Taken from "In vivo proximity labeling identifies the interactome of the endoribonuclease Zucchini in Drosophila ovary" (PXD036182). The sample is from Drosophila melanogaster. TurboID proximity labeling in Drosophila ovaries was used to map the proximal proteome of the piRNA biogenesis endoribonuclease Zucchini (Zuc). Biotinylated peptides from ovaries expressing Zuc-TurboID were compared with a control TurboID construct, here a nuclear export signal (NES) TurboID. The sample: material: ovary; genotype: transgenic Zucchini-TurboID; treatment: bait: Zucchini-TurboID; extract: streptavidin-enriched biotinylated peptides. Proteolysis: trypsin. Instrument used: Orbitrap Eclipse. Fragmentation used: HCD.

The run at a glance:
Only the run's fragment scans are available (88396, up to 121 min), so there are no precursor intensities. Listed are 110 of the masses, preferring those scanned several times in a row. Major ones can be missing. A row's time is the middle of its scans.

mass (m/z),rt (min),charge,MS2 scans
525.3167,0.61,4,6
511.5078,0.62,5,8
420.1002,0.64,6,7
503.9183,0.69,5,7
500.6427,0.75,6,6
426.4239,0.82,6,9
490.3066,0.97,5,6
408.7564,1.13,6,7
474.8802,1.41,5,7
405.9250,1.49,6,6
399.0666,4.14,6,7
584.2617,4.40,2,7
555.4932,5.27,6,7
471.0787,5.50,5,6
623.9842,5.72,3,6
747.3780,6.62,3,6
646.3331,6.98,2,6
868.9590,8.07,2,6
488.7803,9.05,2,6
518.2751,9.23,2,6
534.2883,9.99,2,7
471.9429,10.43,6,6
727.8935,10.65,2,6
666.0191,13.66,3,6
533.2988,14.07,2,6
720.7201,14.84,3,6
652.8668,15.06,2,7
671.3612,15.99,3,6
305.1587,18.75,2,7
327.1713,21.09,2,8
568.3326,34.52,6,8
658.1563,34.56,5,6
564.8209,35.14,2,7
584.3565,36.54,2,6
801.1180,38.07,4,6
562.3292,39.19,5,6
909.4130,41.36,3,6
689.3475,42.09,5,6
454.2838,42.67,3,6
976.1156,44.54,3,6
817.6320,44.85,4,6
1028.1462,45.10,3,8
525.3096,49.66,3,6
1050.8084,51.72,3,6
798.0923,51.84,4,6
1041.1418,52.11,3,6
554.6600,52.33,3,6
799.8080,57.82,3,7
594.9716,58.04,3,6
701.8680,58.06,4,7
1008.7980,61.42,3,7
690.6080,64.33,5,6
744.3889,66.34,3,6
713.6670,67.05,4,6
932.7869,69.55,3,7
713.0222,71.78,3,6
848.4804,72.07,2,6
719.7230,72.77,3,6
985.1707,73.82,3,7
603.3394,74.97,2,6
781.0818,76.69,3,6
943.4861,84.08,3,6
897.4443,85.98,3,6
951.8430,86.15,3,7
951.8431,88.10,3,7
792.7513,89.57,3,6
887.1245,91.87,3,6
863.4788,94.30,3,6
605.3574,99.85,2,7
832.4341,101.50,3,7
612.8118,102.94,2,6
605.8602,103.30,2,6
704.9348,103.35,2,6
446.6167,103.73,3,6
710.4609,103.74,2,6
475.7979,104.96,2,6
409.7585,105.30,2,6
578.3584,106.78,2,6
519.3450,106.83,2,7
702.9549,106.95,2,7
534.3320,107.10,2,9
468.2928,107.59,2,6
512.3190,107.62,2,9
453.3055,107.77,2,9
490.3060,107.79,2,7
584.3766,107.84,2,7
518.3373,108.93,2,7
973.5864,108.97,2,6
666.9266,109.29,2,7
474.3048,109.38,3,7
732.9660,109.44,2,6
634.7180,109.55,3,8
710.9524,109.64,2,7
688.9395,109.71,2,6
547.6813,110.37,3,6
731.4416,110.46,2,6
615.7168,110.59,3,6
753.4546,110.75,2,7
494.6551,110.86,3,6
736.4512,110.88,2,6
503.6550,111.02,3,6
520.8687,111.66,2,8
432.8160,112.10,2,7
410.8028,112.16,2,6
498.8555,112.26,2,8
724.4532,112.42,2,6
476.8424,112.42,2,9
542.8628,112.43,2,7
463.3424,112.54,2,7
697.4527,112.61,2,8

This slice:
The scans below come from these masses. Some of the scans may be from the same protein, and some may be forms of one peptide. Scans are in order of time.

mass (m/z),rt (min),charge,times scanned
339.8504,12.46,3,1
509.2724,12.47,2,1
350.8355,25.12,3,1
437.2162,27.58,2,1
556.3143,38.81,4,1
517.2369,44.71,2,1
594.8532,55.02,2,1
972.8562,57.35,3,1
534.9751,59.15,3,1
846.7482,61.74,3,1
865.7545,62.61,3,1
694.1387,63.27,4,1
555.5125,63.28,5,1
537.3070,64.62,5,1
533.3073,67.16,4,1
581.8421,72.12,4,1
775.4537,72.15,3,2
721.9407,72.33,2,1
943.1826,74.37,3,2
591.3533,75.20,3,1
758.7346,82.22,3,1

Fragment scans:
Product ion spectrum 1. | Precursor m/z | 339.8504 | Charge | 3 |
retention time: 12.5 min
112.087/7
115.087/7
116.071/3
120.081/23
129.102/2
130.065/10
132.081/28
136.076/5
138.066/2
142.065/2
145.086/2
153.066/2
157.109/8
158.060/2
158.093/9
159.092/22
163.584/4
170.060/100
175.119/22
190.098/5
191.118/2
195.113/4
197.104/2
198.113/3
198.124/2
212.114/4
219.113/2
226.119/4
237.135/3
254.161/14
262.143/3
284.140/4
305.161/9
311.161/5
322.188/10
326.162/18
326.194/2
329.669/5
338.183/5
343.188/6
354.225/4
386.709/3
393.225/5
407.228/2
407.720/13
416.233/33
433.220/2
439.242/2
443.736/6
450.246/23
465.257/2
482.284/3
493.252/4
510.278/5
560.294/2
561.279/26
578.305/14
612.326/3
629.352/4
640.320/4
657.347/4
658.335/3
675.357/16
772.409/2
Peptide: WRPQGAFR
P(correct): 99%
Next best: nothing close
From: E3 SUMO-protein ligase RanBP2 (Nup358, A0A0B4K7J2)
Fragment assignments: 416.23 -> y7²⁺; 561.28 -> y5-NH3; 120.08 -> imm(F); 450.25 -> y4; 175.12 -> y1; 159.09 -> imm(W); 326.16 -> b2-NH3; 675.36 -> y6; 254.16 -> internal RP; 578.31 -> y5; 407.72 -> y7-NH3²⁺; 322.19 -> y2; 305.16 -> y2-NH3; 158.09 -> y1-NH3; 157.11 -> y1-H2O; 112.09 -> imm(R-NH3); 343.19 -> b2; 338.18 -> y6²⁺; 329.67 -> y6-NH3²⁺; 393.23 -> y3; 163.58 -> b2-NH3²⁺; 226.12 -> internal PQ; 658.34 -> y6-NH3; 439.24 -> internal RPQG; 198.12 -> internal PQ-CO; 433.22 -> y4-NH3; 191.12 -> internal AF-CO; 219.11 -> internal AF

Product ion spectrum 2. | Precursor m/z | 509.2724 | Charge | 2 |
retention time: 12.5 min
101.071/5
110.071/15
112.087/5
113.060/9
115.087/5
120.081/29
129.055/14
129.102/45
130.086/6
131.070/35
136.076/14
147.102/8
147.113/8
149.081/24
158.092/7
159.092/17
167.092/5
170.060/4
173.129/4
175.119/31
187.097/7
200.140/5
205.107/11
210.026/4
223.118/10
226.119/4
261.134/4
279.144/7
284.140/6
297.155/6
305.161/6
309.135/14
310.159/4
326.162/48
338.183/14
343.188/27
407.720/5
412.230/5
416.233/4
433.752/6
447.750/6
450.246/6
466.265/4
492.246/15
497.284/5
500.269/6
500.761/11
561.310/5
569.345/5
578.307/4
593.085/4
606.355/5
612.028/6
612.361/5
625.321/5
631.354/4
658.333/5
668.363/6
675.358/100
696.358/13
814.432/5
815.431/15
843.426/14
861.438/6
The same neutral mass as scan 1, at another charge and at about the same time. Shared peaks include that scan's b2, y1, y4, y5, y6, y6²⁺ and y7²⁺.
Peptide: WRPQGAFR
P(correct): 99%
Next best: nothing close
From: E3 SUMO-protein ligase RanBP2 (Nup358, A0A0B4K7J2)
Fragment assignments: 675.36 -> y6; 326.16 -> b2-NH3; 175.12 -> y1; 120.08 -> imm(F); 343.19 -> b2; 159.09 -> imm(W); 815.43 -> a7; 338.18 -> y6²⁺; 843.43 -> b7; 696.36 -> b6; 500.76 -> parent-NH3²⁺; 158.09 -> y1-NH3; 305.16 -> y2-NH3; 450.25 -> y4; 500.27 -> parent-H2O²⁺; 668.36 -> a6; 658.33 -> y6-NH3; 814.43 -> y7-NH3; 407.72 -> y7-NH3²⁺; 101.07 -> imm(Q); 112.09 -> imm(R-NH3); 625.32 -> b5; 226.12 -> internal PQ; 416.23 -> y7²⁺; 578.31 -> y5

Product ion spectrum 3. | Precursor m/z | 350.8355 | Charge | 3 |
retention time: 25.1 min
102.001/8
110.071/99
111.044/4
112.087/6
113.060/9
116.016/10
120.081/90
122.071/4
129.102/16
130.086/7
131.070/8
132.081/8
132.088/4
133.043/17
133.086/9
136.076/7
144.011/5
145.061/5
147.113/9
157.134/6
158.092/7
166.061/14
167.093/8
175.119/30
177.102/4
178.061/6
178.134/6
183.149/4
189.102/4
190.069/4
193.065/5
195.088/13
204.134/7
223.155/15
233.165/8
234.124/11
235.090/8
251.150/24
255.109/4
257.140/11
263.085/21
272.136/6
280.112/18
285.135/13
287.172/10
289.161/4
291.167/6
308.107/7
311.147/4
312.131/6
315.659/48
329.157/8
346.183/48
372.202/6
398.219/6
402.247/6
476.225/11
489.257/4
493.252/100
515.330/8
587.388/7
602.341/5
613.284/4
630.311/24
Peptide: C[Carbamidomethyl]FLHFGNR
P(correct): 99%
Next best: nothing close
From: LD30155p (lost, Q9VN21)
Fragment assignments: 493.25 -> y4; 110.07 -> imm(H); 120.08 -> imm(F); 315.66 -> y5²⁺; 346.18 -> y3; 175.12 -> y1; 630.31 -> y5; 251.15 -> internal LH; 280.11 -> a2; 133.04 -> a1; 223.16 -> internal LH-CO; 285.14 -> internal HF; 257.14 -> internal HF-CO; 476.23 -> y4-NH3; 329.16 -> y3-NH3; 158.09 -> y1-NH3; 308.11 -> b2; 112.09 -> imm(R-NH3); 272.14 -> y2-NH3; 398.22 -> internal FLH; 372.20 -> y6²⁺; 289.16 -> y2; 613.28 -> y5-NH3

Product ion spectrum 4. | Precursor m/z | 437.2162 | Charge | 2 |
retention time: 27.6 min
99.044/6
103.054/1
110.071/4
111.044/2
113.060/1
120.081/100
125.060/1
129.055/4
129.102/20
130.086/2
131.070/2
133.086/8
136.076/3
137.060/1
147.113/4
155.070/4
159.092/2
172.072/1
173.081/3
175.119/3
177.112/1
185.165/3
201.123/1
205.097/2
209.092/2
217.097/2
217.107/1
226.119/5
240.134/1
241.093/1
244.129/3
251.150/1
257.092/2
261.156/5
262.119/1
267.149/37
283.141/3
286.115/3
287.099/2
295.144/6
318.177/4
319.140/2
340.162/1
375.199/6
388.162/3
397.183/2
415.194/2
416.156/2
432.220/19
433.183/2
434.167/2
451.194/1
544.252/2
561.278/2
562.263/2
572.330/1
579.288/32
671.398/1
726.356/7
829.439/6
Peptide: FFFGGGNK
P(correct): 99%
Next best: nothing close
From: E3 SUMO-protein ligase RanBP2 (Nup358, A0A0B4K7J2)
Fragment assignments: 120.08 -> imm(F); 267.15 -> a2; 579.29 -> y6; 129.10 -> y1-H2O; 432.22 -> y5; 726.36 -> y7; 295.14 -> b2; 375.20 -> y4; 261.16 -> y2; 318.18 -> y3; 147.11 -> y1; 244.13 -> y2-NH3; 286.12 -> internal GGGN; 205.10 -> internal FG; 562.26 -> y6-NH3; 319.14 -> internal FGGG; 130.09 -> y1-NH3; 415.19 -> y5-NH3; 172.07 -> internal GN; 262.12 -> internal FGG

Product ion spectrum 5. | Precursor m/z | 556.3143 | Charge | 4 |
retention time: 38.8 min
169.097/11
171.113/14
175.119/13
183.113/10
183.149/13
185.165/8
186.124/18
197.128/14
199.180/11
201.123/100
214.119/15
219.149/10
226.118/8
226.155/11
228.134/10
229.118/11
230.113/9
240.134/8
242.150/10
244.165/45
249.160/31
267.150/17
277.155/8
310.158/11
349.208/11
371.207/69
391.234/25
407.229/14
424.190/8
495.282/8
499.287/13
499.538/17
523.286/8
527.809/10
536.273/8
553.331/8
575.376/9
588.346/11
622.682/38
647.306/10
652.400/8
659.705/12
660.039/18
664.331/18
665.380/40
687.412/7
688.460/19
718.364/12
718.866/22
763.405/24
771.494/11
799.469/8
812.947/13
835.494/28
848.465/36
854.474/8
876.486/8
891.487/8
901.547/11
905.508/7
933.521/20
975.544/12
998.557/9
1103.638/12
Peptide: DIKGLAVARLYMKVQEYPK
P(correct): 99%
Next best: nothing close
From: E3 SUMO-protein ligase RanBP2 (Nup358, A0A0B4K7J2)
Fragment assignments: 201.12 -> a2; 244.17 -> y2; 665.38 -> y17³⁺; 622.68 -> y16³⁺; 848.47 -> y14²⁺; 763.41 -> y6; 933.52 -> y16²⁺; 664.33 -> y5; 499.54 -> y17⁴⁺ 13C; 407.23 -> y3; 812.95 -> y13²⁺; 499.29 -> y17⁴⁺; 229.12 -> b2; 226.16 -> y2-H2O; 647.31 -> y5-NH3; 242.15 -> internal GLA; 891.49 -> y7; 536.27 -> y4

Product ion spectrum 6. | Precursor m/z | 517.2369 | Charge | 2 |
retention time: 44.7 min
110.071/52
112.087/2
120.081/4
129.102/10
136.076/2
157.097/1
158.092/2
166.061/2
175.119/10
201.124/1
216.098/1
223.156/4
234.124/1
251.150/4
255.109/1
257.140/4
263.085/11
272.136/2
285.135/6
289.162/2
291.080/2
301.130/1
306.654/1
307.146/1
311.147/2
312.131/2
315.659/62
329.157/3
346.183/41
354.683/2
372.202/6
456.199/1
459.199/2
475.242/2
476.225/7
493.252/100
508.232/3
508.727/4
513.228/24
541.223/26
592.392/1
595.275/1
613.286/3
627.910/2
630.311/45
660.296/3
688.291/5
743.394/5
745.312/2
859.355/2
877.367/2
Relative to scan 3, this peptide measures about 17.03 Da lighter. The peaks in common include that scan's y1, y2, y3, y4, y5, y5²⁺ and y6²⁺. Moved by the same mass: that scan's b2 to 291.08.
Peptide: C[Pyro-carbamidomethyl]FLHFGNR
P(correct): 75%
Next best: something unlisted (prob. 25%)
From: LD30155p (lost, Q9VN21), if the peptide is right
Fragment assignments: 493.25 -> y4; 315.66 -> y5²⁺; 110.07 -> imm(H); 630.31 -> y5; 346.18 -> y3; 541.22 -> b4; 513.23 -> a4; 263.09 -> a2; 175.12 -> y1; 476.23 -> y4-NH3; 372.20 -> y6²⁺; 285.14 -> internal HF; 743.39 -> y6; 688.29 -> b5; 120.08 -> imm(F); 508.73 -> parent-NH3²⁺; 251.15 -> internal LH; 223.16 -> internal LH-CO; 257.14 -> internal HF-CO; 660.30 -> a5; 508.23 -> parent-H2O²⁺; 613.29 -> y5-NH3; 329.16 -> y3-NH3; 272.14 -> y2-NH3; 289.16 -> y2; 745.31 -> b6; 112.09 -> imm(R-NH3); 158.09 -> y1-NH3; 291.08 -> b2; 859.36 -> b7; 475.24 -> y4-H2O; 456.20 -> internal HFGN; 307.15 -> y5-NH3²⁺

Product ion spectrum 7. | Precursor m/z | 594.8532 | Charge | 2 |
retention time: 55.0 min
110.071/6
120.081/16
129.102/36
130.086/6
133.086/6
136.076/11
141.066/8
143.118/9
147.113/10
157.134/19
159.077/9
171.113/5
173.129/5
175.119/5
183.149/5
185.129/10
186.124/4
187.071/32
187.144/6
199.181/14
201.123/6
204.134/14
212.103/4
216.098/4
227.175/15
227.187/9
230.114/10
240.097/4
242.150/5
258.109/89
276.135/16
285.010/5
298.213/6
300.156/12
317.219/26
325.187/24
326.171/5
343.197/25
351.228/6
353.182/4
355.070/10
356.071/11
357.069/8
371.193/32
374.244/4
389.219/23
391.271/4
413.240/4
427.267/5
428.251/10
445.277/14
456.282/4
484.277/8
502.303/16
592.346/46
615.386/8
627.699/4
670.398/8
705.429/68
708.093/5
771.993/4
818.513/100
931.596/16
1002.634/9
Peptide: ADAIIIFQLGK
P(correct): 99%
Next best: nothing close
From: E3 SUMO-protein ligase RanBP2 (Nup358, A0A0B4K7J2)
Fragment assignments: 818.51 -> y7; 258.11 -> b3; 705.43 -> y6; 592.35 -> y5; 129.10 -> y1-H2O; 371.19 -> b4; 187.07 -> b2; 317.22 -> y3; 343.20 -> a4; 389.22 -> internal IFQ; 157.13 -> internal AI-CO; 502.30 -> internal IIFQ; 276.14 -> internal FQ; 931.60 -> y8; 120.08 -> imm(F); 227.18 -> internal II; 199.18 -> internal II-CO; 445.28 -> y4; 204.13 -> y2; 300.16 -> internal DAI; 230.11 -> a3; 185.13 -> internal AI; 147.11 -> y1; 428.25 -> y4-NH3; 159.08 -> a2; 143.12 -> internal LG-CO; 1002.63 -> y9; 484.28 -> b5; 130.09 -> y1-NH3; 298.21 -> internal AII; 242.15 -> internal QL; 427.27 -> y4-H2O; 171.11 -> internal LG; 353.18 -> b4-H2O; 186.12 -> y2-H2O; 240.10 -> b3-H2O; 374.24 -> internal IIF; 456.28 -> a5; 413.24 -> internal DAII

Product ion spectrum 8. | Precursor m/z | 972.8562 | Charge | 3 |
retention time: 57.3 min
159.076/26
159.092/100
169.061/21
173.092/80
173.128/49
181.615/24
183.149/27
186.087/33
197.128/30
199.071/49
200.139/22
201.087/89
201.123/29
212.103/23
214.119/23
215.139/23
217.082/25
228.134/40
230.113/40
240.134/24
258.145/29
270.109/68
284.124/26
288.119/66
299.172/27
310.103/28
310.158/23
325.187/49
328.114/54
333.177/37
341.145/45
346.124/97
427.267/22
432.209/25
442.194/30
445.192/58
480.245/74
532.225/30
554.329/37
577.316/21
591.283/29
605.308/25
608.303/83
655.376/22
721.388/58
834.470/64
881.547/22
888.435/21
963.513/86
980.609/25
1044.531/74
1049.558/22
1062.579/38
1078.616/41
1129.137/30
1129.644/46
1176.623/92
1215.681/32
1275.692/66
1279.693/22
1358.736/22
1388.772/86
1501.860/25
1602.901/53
Peptide: AESAETATPVQTKTILVNVELIQFGEK
P(correct): 99%
Next best: nothing close
From: LD30155p (lost, Q9VN21)
Fragment assignments: 1176.62 -> y10; 201.09 -> b2; 1388.77 -> y12; 963.51 -> y8; 608.30 -> y5; 173.09 -> a2; 480.25 -> y4; 270.11 -> b3-H2O; 288.12 -> b3; 1275.69 -> y11; 834.47 -> y7; 721.39 -> y6; 1602.90 -> y14; 325.19 -> internal PVQ; 199.07 -> internal ES-H2O; 1129.64 -> y20²⁺ 13C; 341.15 -> b4-H2O; 1078.62 -> y19²⁺; 228.13 -> internal VQ; 230.11 -> internal QT; 1062.58 -> y9; 554.33 -> internal PVQTK; 333.18 -> y3; 1129.14 -> y20²⁺; 197.13 -> internal PV; 591.28 -> y5-NH3; 258.15 -> y2-H2O; 159.08 -> internal SA; 217.08 -> internal ES; 1501.86 -> y13; 215.14 -> internal TI; 212.10 -> internal QT-H2O; 214.12 -> internal VN; 200.14 -> internal VQ-CO; 1279.69 -> y23²⁺; 1358.74 -> y25²⁺; 655.38 -> internal PVQTKT

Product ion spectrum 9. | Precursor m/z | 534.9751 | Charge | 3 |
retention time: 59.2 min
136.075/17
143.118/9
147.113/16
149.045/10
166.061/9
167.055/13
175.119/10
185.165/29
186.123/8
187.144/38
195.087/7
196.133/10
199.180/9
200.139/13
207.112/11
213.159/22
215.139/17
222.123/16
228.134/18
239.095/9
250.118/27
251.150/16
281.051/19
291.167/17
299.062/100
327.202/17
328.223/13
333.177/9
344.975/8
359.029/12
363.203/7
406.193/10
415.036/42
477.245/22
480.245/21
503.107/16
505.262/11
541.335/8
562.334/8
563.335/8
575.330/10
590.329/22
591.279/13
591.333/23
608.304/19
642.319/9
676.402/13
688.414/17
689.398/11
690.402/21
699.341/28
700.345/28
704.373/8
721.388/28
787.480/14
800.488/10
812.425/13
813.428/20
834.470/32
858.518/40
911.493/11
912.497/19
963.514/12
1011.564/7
Against scan 8, this peptide measures about 1313.64 Da lighter. Shared peaks include that scan's y3, y4, y5, y6, y7 and y8.
Peptide: TILVNVELIQFGEK
P(correct): 99%
Next best: nothing close
From: LD30155p (lost, Q9VN21)
Fragment assignments: 187.14 -> a2; 834.47 -> y7; 721.39 -> y6; 480.25 -> y4; 608.30 -> y5; 215.14 -> b2; 327.20 -> internal LVN; 147.11 -> y1; 591.28 -> y5-NH3; 328.22 -> b3; 963.51 -> y8; 333.18 -> y3; 541.34 -> b5

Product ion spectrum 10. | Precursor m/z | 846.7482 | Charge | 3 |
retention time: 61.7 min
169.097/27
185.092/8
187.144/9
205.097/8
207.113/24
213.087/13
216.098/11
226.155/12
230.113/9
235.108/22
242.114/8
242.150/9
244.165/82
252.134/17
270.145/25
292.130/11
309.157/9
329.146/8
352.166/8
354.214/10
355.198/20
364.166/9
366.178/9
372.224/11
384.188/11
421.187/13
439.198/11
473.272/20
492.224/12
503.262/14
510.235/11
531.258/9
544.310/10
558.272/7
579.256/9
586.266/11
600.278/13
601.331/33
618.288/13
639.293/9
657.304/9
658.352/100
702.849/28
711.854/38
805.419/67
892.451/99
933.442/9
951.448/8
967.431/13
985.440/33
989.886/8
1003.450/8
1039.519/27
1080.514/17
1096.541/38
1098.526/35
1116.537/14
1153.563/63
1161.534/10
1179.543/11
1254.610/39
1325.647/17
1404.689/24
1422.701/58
Peptide: FSFGFASSATLPATGGFSFGGATQPK
P(correct): 99%
Next best: nothing close
From: E3 SUMO-protein ligase RanBP2 (Nup358, A0A0B4K7J2)
Fragment assignments: 658.35 -> y7; 892.45 -> y9; 244.17 -> y2; 805.42 -> y8; 1153.56 -> y12; 1422.70 -> y15; 1254.61 -> y13; 1096.54 -> y11; 711.85 -> y15²⁺; 1098.53 -> b11-H2O; 601.33 -> y6; 985.44 -> b10-H2O; 702.85 -> y15-H2O²⁺; 169.10 -> internal PA; 1039.52 -> y10; 270.15 -> internal PAT; 1404.69 -> y15-H2O; 207.11 -> a2; 235.11 -> b2; 355.20 -> y3-NH3; 473.27 -> y4; 252.13 -> internal PAT-H2O; 1325.65 -> y14; 1116.54 -> b11; 421.19 -> b4-H2O; 226.16 -> y2-H2O; 216.10 -> internal TGG; 439.20 -> b4; 292.13 -> internal SFG; 372.22 -> y3; 384.19 -> internal PATGG; 586.27 -> b5; 354.21 -> y3-H2O; 544.31 -> y5; 657.30 -> b6; 230.11 -> internal TQ; 364.17 -> b3-H2O; 531.26 -> internal PATGGF; 639.29 -> b6-H2O; 1003.45 -> b10; 205.10 -> internal FG; 352.17 -> internal FGF; 558.27 -> a5

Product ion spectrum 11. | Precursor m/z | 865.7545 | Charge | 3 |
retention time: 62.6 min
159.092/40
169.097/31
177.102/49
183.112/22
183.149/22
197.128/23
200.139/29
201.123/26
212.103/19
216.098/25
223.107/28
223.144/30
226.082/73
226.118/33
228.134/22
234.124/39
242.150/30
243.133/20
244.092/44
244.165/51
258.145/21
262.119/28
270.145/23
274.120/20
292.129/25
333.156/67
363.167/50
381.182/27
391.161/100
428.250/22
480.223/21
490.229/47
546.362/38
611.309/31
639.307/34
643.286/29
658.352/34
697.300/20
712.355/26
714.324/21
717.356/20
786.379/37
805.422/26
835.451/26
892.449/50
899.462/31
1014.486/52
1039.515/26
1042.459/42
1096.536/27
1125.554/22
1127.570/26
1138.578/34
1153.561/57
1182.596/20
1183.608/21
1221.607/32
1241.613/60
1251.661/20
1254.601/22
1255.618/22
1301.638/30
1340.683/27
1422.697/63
Peptide: [Carbamidomethyl]-FSFGFASSATLPATGGFSFGGATQPK
P(correct): 35%
Next best: something unlisted (prob. 65%)
From: E3 SUMO-protein ligase RanBP2 (Nup358, A0A0B4K7J2), if the peptide is right
Fragment assignments: 333.16 -> internal FGGA; 1422.70 -> y15; 1153.56 -> y12; 244.17 -> y2; 892.45 -> y9; 363.17 -> internal GFAS; 177.10 -> a1; 1042.46 -> b10-H2O; 658.35 -> y7; 643.29 -> b5; 262.12 -> internal GGF; 1096.54 -> y11; 1039.52 -> y10; 805.42 -> y8; 292.13 -> b2; 216.10 -> internal TGG; 270.15 -> internal PAT; 228.13 -> y4-H2O²⁺; 1254.60 -> y13; 714.32 -> b6; 274.12 -> b2-H2O

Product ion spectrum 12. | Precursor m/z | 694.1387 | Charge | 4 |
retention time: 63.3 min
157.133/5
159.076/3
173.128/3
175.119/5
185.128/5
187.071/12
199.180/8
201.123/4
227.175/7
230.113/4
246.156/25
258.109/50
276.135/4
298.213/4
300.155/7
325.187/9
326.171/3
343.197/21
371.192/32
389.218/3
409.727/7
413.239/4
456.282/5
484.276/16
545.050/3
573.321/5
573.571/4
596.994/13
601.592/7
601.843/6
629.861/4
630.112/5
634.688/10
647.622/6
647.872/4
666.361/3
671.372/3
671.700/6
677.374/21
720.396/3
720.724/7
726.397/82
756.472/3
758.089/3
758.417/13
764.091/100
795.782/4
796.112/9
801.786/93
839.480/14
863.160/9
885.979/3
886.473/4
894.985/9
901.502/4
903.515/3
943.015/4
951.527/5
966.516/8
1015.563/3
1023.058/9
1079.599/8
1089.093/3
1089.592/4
Compared with scan 7, this peptide measures about 1584.83 Da heavier. Shared peaks include that scan's b2, b3, b4 and b5.
Peptide: ADAIIIFQLGKILNSRSDRSSLEAR
P(correct): 99%
Next best: nothing close
From: E3 SUMO-protein ligase RanBP2 (Nup358, A0A0B4K7J2)
Fragment assignments: 764.09 -> y20³⁺; 801.79 -> y21³⁺; 726.40 -> y19³⁺; 258.11 -> b3; 371.19 -> b4; 246.16 -> y2; 677.37 -> y18³⁺; 343.20 -> a4; 484.28 -> b5; 839.48 -> y22³⁺; 596.99 -> y16³⁺; 187.07 -> b2; 634.69 -> y17³⁺; 894.99 -> y16²⁺; 863.16 -> y23³⁺; 199.18 -> internal II-CO; 300.16 -> internal DAI; 227.18 -> internal II; 409.73 -> y7²⁺; 647.62 -> y23⁴⁺; 456.28 -> a5; 951.53 -> y17²⁺; 175.12 -> y1; 157.13 -> internal AI-CO; 630.11 -> y22⁴⁺ 13C; 185.13 -> internal AI; 647.87 -> y23⁴⁺ 13C; 1089.59 -> y19²⁺ 13C; 886.47 -> y16-NH3²⁺; 629.86 -> y22⁴⁺; 201.12 -> internal SL; 901.50 -> y24³⁺; 230.11 -> a3; 298.21 -> internal AII; 943.02 -> y17-NH3²⁺; 276.14 -> internal FQ; 413.24 -> internal DAII; 173.13 -> internal SL-CO; 159.08 -> a2; 1089.09 -> y19²⁺; 885.98 -> y16-H2O²⁺; 1015.56 -> y18²⁺; 389.22 -> internal IFQ

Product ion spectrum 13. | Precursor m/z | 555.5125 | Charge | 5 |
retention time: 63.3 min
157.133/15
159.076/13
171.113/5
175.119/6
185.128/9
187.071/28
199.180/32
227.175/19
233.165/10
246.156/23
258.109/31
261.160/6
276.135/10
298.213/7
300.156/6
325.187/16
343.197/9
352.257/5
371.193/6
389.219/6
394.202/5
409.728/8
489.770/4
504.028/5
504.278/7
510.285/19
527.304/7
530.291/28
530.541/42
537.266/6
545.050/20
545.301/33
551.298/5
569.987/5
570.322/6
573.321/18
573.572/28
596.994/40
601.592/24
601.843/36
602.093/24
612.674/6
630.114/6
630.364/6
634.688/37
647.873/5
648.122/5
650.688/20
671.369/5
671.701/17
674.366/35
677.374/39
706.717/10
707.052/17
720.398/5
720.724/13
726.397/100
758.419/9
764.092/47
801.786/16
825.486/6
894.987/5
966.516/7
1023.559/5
Same neutral mass as scan 12, at another charge and at about the same time. Shared peaks include that scan's y7²⁺, y16²⁺, y16³⁺, y17³⁺, y18³⁺, y19³⁺, y20³⁺ and y21³⁺.
Peptide: ADAIIIFQLGKILNSRSDRSSLEAR
P(correct): 90%
Next best: nothing close
From: E3 SUMO-protein ligase RanBP2 (Nup358, A0A0B4K7J2)
Fragment assignments: 726.40 -> y19³⁺; 764.09 -> y20³⁺; 596.99 -> y16³⁺; 677.37 -> y18³⁺; 634.69 -> y17³⁺; 258.11 -> b3; 187.07 -> b2; 246.16 -> y2; 801.79 -> y21³⁺; 159.08 -> a2; 343.20 -> a4; 409.73 -> y7²⁺; 298.21 -> internal AII; 371.19 -> b4; 300.16 -> internal DAI; 389.22 -> internal IFQ; 175.12 -> y1; 894.99 -> y16²⁺

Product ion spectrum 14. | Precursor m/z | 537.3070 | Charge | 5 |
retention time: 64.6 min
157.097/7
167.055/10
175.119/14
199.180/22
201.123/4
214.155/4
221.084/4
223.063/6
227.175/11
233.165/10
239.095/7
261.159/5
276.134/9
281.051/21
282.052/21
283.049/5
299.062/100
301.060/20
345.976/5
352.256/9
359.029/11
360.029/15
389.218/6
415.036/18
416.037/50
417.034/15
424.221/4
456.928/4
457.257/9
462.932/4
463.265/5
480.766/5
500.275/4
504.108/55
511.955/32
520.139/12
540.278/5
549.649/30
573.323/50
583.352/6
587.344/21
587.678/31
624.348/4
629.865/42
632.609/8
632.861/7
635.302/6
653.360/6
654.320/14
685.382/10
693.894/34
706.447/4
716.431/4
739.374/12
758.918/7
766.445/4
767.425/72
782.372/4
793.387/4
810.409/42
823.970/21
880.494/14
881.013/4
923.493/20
Peptide: GVNGPKADAIIIFQLGKILNSRSDR
P(correct): 99%
Next best: nothing close
From: E3 SUMO-protein ligase RanBP2 (Nup358, A0A0B4K7J2)
Fragment assignments: 767.43 -> y13²⁺; 573.32 -> y10²⁺; 810.41 -> b9; 629.87 -> y11²⁺; 693.89 -> y12²⁺; 511.96 -> y13³⁺; 587.68 -> y15³⁺ 13C; 549.65 -> y14³⁺; 199.18 -> internal II-CO; 587.34 -> y15³⁺; 823.97 -> y14²⁺; 923.49 -> b10; 175.12 -> y1; 739.37 -> b8; 227.18 -> internal II; 233.17 -> internal IF-CO; 685.38 -> y12-NH3²⁺; 276.13 -> internal FQ; 157.10 -> b2; 758.92 -> y13-NH3²⁺; 389.22 -> internal IFQ; 463.27 -> y12³⁺ 13C; 261.16 -> internal IF; 480.77 -> y8²⁺; 424.22 -> y7²⁺; 462.93 -> y12³⁺; 624.35 -> b7; 793.39 -> b9-NH3

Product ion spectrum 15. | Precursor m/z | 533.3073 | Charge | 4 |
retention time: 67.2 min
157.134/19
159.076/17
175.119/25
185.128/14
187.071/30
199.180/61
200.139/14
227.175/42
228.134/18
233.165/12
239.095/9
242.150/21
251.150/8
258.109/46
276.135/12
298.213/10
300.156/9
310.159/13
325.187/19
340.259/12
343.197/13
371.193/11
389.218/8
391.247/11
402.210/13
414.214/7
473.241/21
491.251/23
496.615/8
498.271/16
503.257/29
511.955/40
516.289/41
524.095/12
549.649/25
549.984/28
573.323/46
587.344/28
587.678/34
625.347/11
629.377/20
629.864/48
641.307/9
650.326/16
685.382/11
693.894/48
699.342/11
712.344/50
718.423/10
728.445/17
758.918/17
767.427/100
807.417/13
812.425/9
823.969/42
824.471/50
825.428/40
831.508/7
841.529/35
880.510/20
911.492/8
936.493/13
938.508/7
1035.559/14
Against scan 14, this peptide measures about 552.30 Da lighter. Shared peaks include that scan's y10²⁺, y11²⁺, y12²⁺, y13²⁺, y13³⁺, y14²⁺, y14³⁺ and y15³⁺. Shifted by that mass: that scan's b8 to 187.07 (b2 here), b9 to 258.11 (b3 here), b10 to 371.19 (b4 here).
Peptide: ADAIIIFQLGKILNSRSDR
P(correct): 99%
Next best: nothing close
From: E3 SUMO-protein ligase RanBP2 (Nup358, A0A0B4K7J2)
Fragment assignments: 767.43 -> y13²⁺; 824.47 -> y14²⁺ 13C; 693.89 -> y12²⁺; 629.86 -> y11²⁺; 258.11 -> b3; 573.32 -> y10²⁺; 823.97 -> y14²⁺; 511.96 -> y13³⁺; 587.68 -> y15³⁺ 13C; 187.07 -> b2; 549.98 -> y14³⁺ 13C; 587.34 -> y15³⁺; 549.65 -> y14³⁺; 175.12 -> y1; 880.51 -> y15²⁺; 758.92 -> y13-NH3²⁺; 159.08 -> a2; 343.20 -> a4; 340.26 -> internal III; 685.38 -> y12-NH3²⁺; 371.19 -> b4; 298.21 -> internal AII; 300.16 -> internal DAI; 389.22 -> internal IFQ

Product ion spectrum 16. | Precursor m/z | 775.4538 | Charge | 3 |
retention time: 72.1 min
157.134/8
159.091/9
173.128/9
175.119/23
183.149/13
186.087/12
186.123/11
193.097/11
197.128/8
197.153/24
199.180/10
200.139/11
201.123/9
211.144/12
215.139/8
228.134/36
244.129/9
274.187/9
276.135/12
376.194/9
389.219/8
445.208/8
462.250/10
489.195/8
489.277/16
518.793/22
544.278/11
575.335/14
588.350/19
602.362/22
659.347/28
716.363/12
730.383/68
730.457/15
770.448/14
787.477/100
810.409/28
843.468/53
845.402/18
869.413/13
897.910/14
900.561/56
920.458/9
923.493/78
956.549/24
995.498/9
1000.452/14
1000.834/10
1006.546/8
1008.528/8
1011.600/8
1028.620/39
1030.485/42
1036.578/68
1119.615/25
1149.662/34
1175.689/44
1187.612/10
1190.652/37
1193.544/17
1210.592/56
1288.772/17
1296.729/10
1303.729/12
Compared with scan 14, this peptide measures about 358.16 Da lighter. The peaks in common include scan 14's b9, b10 and y1. Shifted by that mass, divided by the ion's charge: that scan's y13²⁺ to 588.35 (y10²⁺ here).
Peptide: GVNGPKADAIIIFQLGKILNSR
P(correct): 99%
Next best: nothing close
From: E3 SUMO-protein ligase RanBP2 (Nup358, A0A0B4K7J2)
Fragment assignments: 787.48 -> y7; 923.49 -> b10; 1036.58 -> b11; 900.56 -> y8; 1175.69 -> y10; 1028.62 -> y9; 228.13 -> internal LN; 1149.66 -> b12; 810.41 -> b9; 175.12 -> y1; 602.36 -> y5; 518.79 -> b11²⁺; 588.35 -> y10²⁺; 1288.77 -> y11; 489.28 -> y4; 730.46 -> y6; 575.34 -> b12²⁺; 770.45 -> y7-NH3; 276.14 -> internal FQ; 186.12 -> internal GK; 200.14 -> internal KA; 462.25 -> b10²⁺; 1296.73 -> b13; 376.19 -> y3; 389.22 -> internal IFQ; 1011.60 -> y9-NH3
Likely interfering peptide: VPAFETAEGQYLSESNAIAYLLANEQLR (4+, m/z 775.14): 197.13 -> b2; 544.28 -> b5; 659.35 -> y5; 716.36 -> b7; 730.38 -> y6; 843.47 -> y7; 845.40 -> b8; 956.55 -> y8; 1030.49 -> b10; 1119.62 -> y9; 1190.65 -> y10; 1193.54 -> b11; 1303.73 -> y11

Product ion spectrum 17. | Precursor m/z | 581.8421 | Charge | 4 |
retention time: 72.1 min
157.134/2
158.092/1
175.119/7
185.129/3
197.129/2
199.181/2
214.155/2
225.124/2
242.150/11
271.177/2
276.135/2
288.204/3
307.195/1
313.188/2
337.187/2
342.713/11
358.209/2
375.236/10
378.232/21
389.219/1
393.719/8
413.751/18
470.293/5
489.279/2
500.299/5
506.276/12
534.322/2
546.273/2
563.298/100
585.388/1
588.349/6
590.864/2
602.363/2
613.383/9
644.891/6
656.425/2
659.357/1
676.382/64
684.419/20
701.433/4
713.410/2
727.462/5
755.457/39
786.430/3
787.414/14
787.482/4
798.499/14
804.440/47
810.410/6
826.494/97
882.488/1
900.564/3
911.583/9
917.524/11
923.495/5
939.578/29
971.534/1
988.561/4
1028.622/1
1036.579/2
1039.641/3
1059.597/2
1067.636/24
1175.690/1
Same neutral mass as scan 16, in a different charge state and at about the same time. The peaks in common include scan 16's y1, y4, y5, y7, y8, y9, y10 and y10²⁺.
Peptide: GVNGPKADAIIIFQLGKILNSR
P(correct): 85%
Next best: something unlisted (prob. 15%)
From: E3 SUMO-protein ligase RanBP2 (Nup358, A0A0B4K7J2)
Fragment assignments: 175.12 -> y1; 588.35 -> y10²⁺; 810.41 -> b9; 644.89 -> y11²⁺; 923.50 -> b10; 701.43 -> y12²⁺; 787.48 -> y7; 900.56 -> y8; 602.36 -> y5; 1036.58 -> b11; 489.28 -> y4; 1028.62 -> y9; 1175.69 -> y10; 158.09 -> y1-NH3
Likely interfering peptide: RPFVIAAALQLGMSLR (3+, m/z 581.68): 288.20 -> y2; 375.24 -> y3; 500.30 -> b4; 506.28 -> y4; 563.30 -> y5; 613.38 -> b5; 676.38 -> y6; 684.42 -> b6; 755.46 -> b7; 804.44 -> y7; 826.49 -> b8; 917.52 -> y8; 939.58 -> b9; 988.56 -> y9; 1059.60 -> y10; 1067.64 -> b10

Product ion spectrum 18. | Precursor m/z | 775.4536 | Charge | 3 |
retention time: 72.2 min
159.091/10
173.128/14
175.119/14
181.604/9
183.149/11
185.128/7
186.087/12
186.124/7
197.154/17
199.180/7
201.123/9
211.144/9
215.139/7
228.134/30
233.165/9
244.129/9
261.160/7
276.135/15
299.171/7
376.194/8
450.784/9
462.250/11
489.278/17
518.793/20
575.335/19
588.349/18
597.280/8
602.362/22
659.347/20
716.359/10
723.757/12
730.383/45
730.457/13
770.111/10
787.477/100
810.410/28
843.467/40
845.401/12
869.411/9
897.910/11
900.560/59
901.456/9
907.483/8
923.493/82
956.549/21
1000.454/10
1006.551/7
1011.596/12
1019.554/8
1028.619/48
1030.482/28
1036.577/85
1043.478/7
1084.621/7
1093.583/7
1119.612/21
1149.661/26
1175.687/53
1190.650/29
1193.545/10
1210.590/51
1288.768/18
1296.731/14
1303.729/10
The same neutral mass as scan 17, in a different charge state and at about the same time. Shared peaks include scan 17's y1, y4, y5, y7, y8, y9, y10 and y10²⁺.
Peptide: GVNGPKADAIIIFQLGKILNSR
P(correct): 99%
Next best: nothing close
From: E3 SUMO-protein ligase RanBP2 (Nup358, A0A0B4K7J2)
Fragment assignments: 787.48 -> y7; 1036.58 -> b11; 923.49 -> b10; 900.56 -> y8; 1175.69 -> y10; 1028.62 -> y9; 228.13 -> internal LN; 810.41 -> b9; 1149.66 -> b12; 602.36 -> y5; 518.79 -> b11²⁺; 575.34 -> b12²⁺; 588.35 -> y10²⁺; 1288.77 -> y11; 489.28 -> y4; 276.14 -> internal FQ; 175.12 -> y1; 1296.73 -> b13; 730.46 -> y6; 1011.60 -> y9-NH3; 462.25 -> b10²⁺; 233.17 -> internal IF-CO; 450.78 -> y8²⁺; 1019.55 -> b11-NH3; 376.19 -> y3; 186.12 -> internal GK; 1084.62 -> y20²⁺; 261.16 -> internal IF; 185.13 -> internal AI; 299.17 -> internal QLG
Likely interfering peptide: VPAFETAEGQYLSESNAIAYLLANEQLR (4+, m/z 775.14): 659.35 -> y5; 716.36 -> b7; 730.38 -> y6; 843.47 -> y7; 845.40 -> b8; 956.55 -> y8; 1030.48 -> b10; 1119.61 -> y9; 1190.65 -> y10; 1193.55 -> b11; 1303.73 -> y11

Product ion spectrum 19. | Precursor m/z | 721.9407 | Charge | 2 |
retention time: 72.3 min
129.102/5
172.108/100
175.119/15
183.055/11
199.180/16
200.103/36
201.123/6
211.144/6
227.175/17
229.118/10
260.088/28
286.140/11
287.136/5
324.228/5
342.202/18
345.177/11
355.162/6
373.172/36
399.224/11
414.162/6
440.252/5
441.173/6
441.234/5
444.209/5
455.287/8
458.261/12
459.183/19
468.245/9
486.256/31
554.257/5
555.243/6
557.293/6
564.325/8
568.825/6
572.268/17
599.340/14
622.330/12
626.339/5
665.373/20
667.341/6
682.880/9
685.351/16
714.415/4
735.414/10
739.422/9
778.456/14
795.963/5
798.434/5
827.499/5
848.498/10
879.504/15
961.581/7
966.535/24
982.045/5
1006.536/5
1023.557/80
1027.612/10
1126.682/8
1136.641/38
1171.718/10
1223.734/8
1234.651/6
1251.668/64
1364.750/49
Peptide: SALPLLLLGYQVR
P(correct): 80%
Next best: something unlisted (prob. 20%)
From: E3 SUMO-protein ligase RanBP2 (Nup358, A0A0B4K7J2), if the peptide is right
Fragment assignments: 175.12 -> y1; 622.33 -> y5; 848.50 -> y7; 1171.72 -> y10; 735.41 -> y6; 961.58 -> y8

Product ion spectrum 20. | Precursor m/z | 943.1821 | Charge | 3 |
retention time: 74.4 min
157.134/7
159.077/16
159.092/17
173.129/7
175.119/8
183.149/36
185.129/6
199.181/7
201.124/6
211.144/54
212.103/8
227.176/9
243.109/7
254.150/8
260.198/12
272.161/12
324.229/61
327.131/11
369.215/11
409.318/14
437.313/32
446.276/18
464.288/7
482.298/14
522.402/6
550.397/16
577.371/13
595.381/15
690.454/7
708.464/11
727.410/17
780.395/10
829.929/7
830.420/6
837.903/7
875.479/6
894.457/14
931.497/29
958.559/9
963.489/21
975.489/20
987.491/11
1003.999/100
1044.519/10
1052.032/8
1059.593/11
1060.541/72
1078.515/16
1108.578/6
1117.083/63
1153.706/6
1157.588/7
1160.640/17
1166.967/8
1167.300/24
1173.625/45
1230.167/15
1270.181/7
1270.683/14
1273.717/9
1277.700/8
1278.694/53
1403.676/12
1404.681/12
Peptide: SALPLLLLGYQVRPIDDSSTNQWIK
P(correct): 99%
Next best: nothing close
From: E3 SUMO-protein ligase RanBP2 (Nup358, A0A0B4K7J2)
Fragment assignments: 1004.00 -> y17²⁺; 1060.54 -> y18²⁺; 1117.08 -> y19²⁺; 324.23 -> internal LPL; 211.14 -> internal LP; 1278.69 -> y22²⁺; 1173.63 -> y20²⁺; 183.15 -> internal LP-CO; 437.31 -> internal LPLL; 963.49 -> y8; 975.49 -> y16²⁺; 446.28 -> y3; 159.09 -> imm(W); 159.08 -> b2; 550.40 -> internal PLLLL; 1078.52 -> y9; 595.38 -> b6; 1230.17 -> y21²⁺; 482.30 -> b5; 1270.68 -> y22-NH3²⁺ 13C; 577.37 -> b6-H2O; 260.20 -> y2; 272.16 -> b3; 1404.68 -> y12 13C; 1403.68 -> y12; 708.46 -> b7; 369.22 -> b4; 780.40 -> y13²⁺; 227.18 -> internal LL; 254.15 -> b3-H2O; 1052.03 -> y18-NH3²⁺; 464.29 -> b5-H2O; 157.13 -> internal AL-CO; 1270.18 -> y22-NH3²⁺; 829.93 -> y14²⁺; 243.11 -> internal NQ; 199.18 -> internal LL-CO; 690.45 -> b7-H2O; 185.13 -> internal AL; 1108.58 -> y19-NH3²⁺

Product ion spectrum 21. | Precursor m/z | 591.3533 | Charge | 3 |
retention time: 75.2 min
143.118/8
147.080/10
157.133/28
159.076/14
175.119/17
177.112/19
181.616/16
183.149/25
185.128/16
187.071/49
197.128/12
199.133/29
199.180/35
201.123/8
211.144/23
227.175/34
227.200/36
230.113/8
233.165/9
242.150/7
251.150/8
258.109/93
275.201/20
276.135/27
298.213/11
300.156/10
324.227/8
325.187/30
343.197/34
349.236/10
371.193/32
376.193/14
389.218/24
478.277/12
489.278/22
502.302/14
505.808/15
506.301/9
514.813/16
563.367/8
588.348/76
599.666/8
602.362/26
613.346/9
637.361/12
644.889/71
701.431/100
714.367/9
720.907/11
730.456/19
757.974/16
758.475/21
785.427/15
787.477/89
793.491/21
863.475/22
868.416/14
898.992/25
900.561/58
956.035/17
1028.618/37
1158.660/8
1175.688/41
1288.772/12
Compared with scan 15, this peptide measures about 358.16 Da lighter. The peaks in common include scan 15's b2, b3, b4 and y1. Moved by the same mass, divided by the ion's charge: scan 15's y12²⁺ to 514.81 (y9²⁺ here), y13²⁺ to 588.35 (y10²⁺ here), y14²⁺ to 644.89 (y11²⁺ here), y15²⁺ to 701.43 (y12²⁺ here).
Peptide: ADAIIIFQLGKILNSR
P(correct): 99%
Next best: nothing close
From: E3 SUMO-protein ligase RanBP2 (Nup358, A0A0B4K7J2)
Fragment assignments: 701.43 -> y12²⁺; 258.11 -> b3; 787.48 -> y7; 588.35 -> y10²⁺; 644.89 -> y11²⁺; 900.56 -> y8; 187.07 -> b2; 1175.69 -> y10; 1028.62 -> y9; 199.18 -> internal II-CO; 227.18 -> internal II; 343.20 -> a4; 371.19 -> b4; 157.13 -> internal AI-CO; 276.14 -> internal FQ; 602.36 -> y5; 389.22 -> internal IFQ; 489.28 -> y4; 758.48 -> y13²⁺ 13C; 793.49 -> y14²⁺; 730.46 -> y6; 175.12 -> y1; 514.81 -> y9²⁺; 757.97 -> y13²⁺; 185.13 -> internal AI; 505.81 -> y9-H2O²⁺; 159.08 -> a2; 502.30 -> internal IIFQ; 376.19 -> y3; 1288.77 -> y11; 298.21 -> internal AII; 300.16 -> internal DAI; 506.30 -> y9-NH3²⁺; 230.11 -> a3; 1158.66 -> y10-NH3; 242.15 -> internal QL

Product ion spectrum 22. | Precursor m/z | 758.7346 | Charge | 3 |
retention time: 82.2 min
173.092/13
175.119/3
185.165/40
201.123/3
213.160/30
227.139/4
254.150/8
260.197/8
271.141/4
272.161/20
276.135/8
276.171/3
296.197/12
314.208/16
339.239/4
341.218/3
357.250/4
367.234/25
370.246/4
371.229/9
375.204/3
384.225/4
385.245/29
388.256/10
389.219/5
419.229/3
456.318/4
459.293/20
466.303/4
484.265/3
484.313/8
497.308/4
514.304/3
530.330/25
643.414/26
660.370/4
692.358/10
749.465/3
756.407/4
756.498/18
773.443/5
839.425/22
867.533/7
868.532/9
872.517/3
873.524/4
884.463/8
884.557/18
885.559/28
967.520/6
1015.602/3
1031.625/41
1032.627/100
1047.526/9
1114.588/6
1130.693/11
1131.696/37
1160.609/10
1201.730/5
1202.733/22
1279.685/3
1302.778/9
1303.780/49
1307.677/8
Peptide: [Gln->pyro-Glu]-QLFRLDQYLFKFSTSIER
P(correct): 90%
Next best: nothing close
From: E3 SUMO-protein ligase RanBP2 (Nup358, A0A0B4K7J2)
Fragment assignments: 839.43 -> y7; 692.36 -> y6; 1160.61 -> b9; 1047.53 -> b8; 1307.68 -> b10; 884.46 -> b7; 1114.59 -> y9; 967.52 -> y8; 756.41 -> b6; 175.12 -> y1; 1279.69 -> a10; 484.27 -> y8²⁺
Likely interfering peptide: LVTAVFQILAAQLK (2+, m/z 757.97): 213.16 -> b2; 260.20 -> y2; 314.21 -> b3; 385.25 -> b4; 388.26 -> y3; 459.29 -> y4; 484.31 -> b5; 530.33 -> y5; 643.41 -> y6; 756.50 -> y7; 884.56 -> y8; 1031.63 -> y9; 1130.69 -> y10; 1201.73 -> y11; 1302.78 -> y12

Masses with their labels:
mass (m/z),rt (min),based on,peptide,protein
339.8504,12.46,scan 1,WRPQGAFR,Nup358
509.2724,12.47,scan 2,WRPQGAFR,Nup358
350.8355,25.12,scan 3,C[Carbamidomethyl]FLHFGNR,lost
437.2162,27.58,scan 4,FFFGGGNK,Nup358
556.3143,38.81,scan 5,DIKGLAVARLYMKVQEYPK,Nup358
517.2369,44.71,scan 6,C[Pyro-carbamidomethyl]FLHFGNR (uncertain),"lost, if the peptide is right"
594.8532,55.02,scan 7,ADAIIIFQLGK,Nup358
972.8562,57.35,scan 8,AESAETATPVQTKTILVNVELIQFGEK,lost
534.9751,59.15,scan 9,TILVNVELIQFGEK,lost
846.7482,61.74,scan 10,FSFGFASSATLPATGGFSFGGATQPK,Nup358
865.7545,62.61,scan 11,[Carbamidomethyl]-FSFGFASSATLPATGGFSFGGATQPK (only a guess),"Nup358, if the peptide is right"
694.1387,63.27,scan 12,ADAIIIFQLGKILNSRSDRSSLEAR,Nup358
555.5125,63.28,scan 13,ADAIIIFQLGKILNSRSDRSSLEAR,Nup358
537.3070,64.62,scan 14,GVNGPKADAIIIFQLGKILNSRSDR,Nup358
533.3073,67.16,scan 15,ADAIIIFQLGKILNSRSDR,Nup358
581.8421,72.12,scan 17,GVNGPKADAIIIFQLGKILNSR,Nup358
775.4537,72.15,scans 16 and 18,GVNGPKADAIIIFQLGKILNSR,Nup358
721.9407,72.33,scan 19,SALPLLLLGYQVR (uncertain),"Nup358, if the peptide is right"
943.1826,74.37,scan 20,SALPLLLLGYQVRPIDDSSTNQWIK,Nup358
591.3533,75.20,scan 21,ADAIIIFQLGKILNSR,Nup358
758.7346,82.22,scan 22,[Gln->pyro-Glu]-QLFRLDQYLFKFSTSIER,Nup358

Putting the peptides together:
- Scans 1, 2, 4, 5, 7, 10, 12, 13, 14, 15, 16, 17, 18, 20, 21 and 22: 12 peptides of E3 SUMO-protein ligase RanBP2 (Nup358, A0A0B4K7J2). These scans cover residues 26-44, 269-286, 333-357, 370-377, 633-663, 1824-1849 and 2311-2318 of its 2718 residues. Scans 11 and 19 may belong here too.
- Scans 3, 8 and 9: 3 peptides of LD30155p (lost, Q9VN21). These scans cover residues 422-429 and 472-498 of its 545 residues. Scan 6 may belong here too.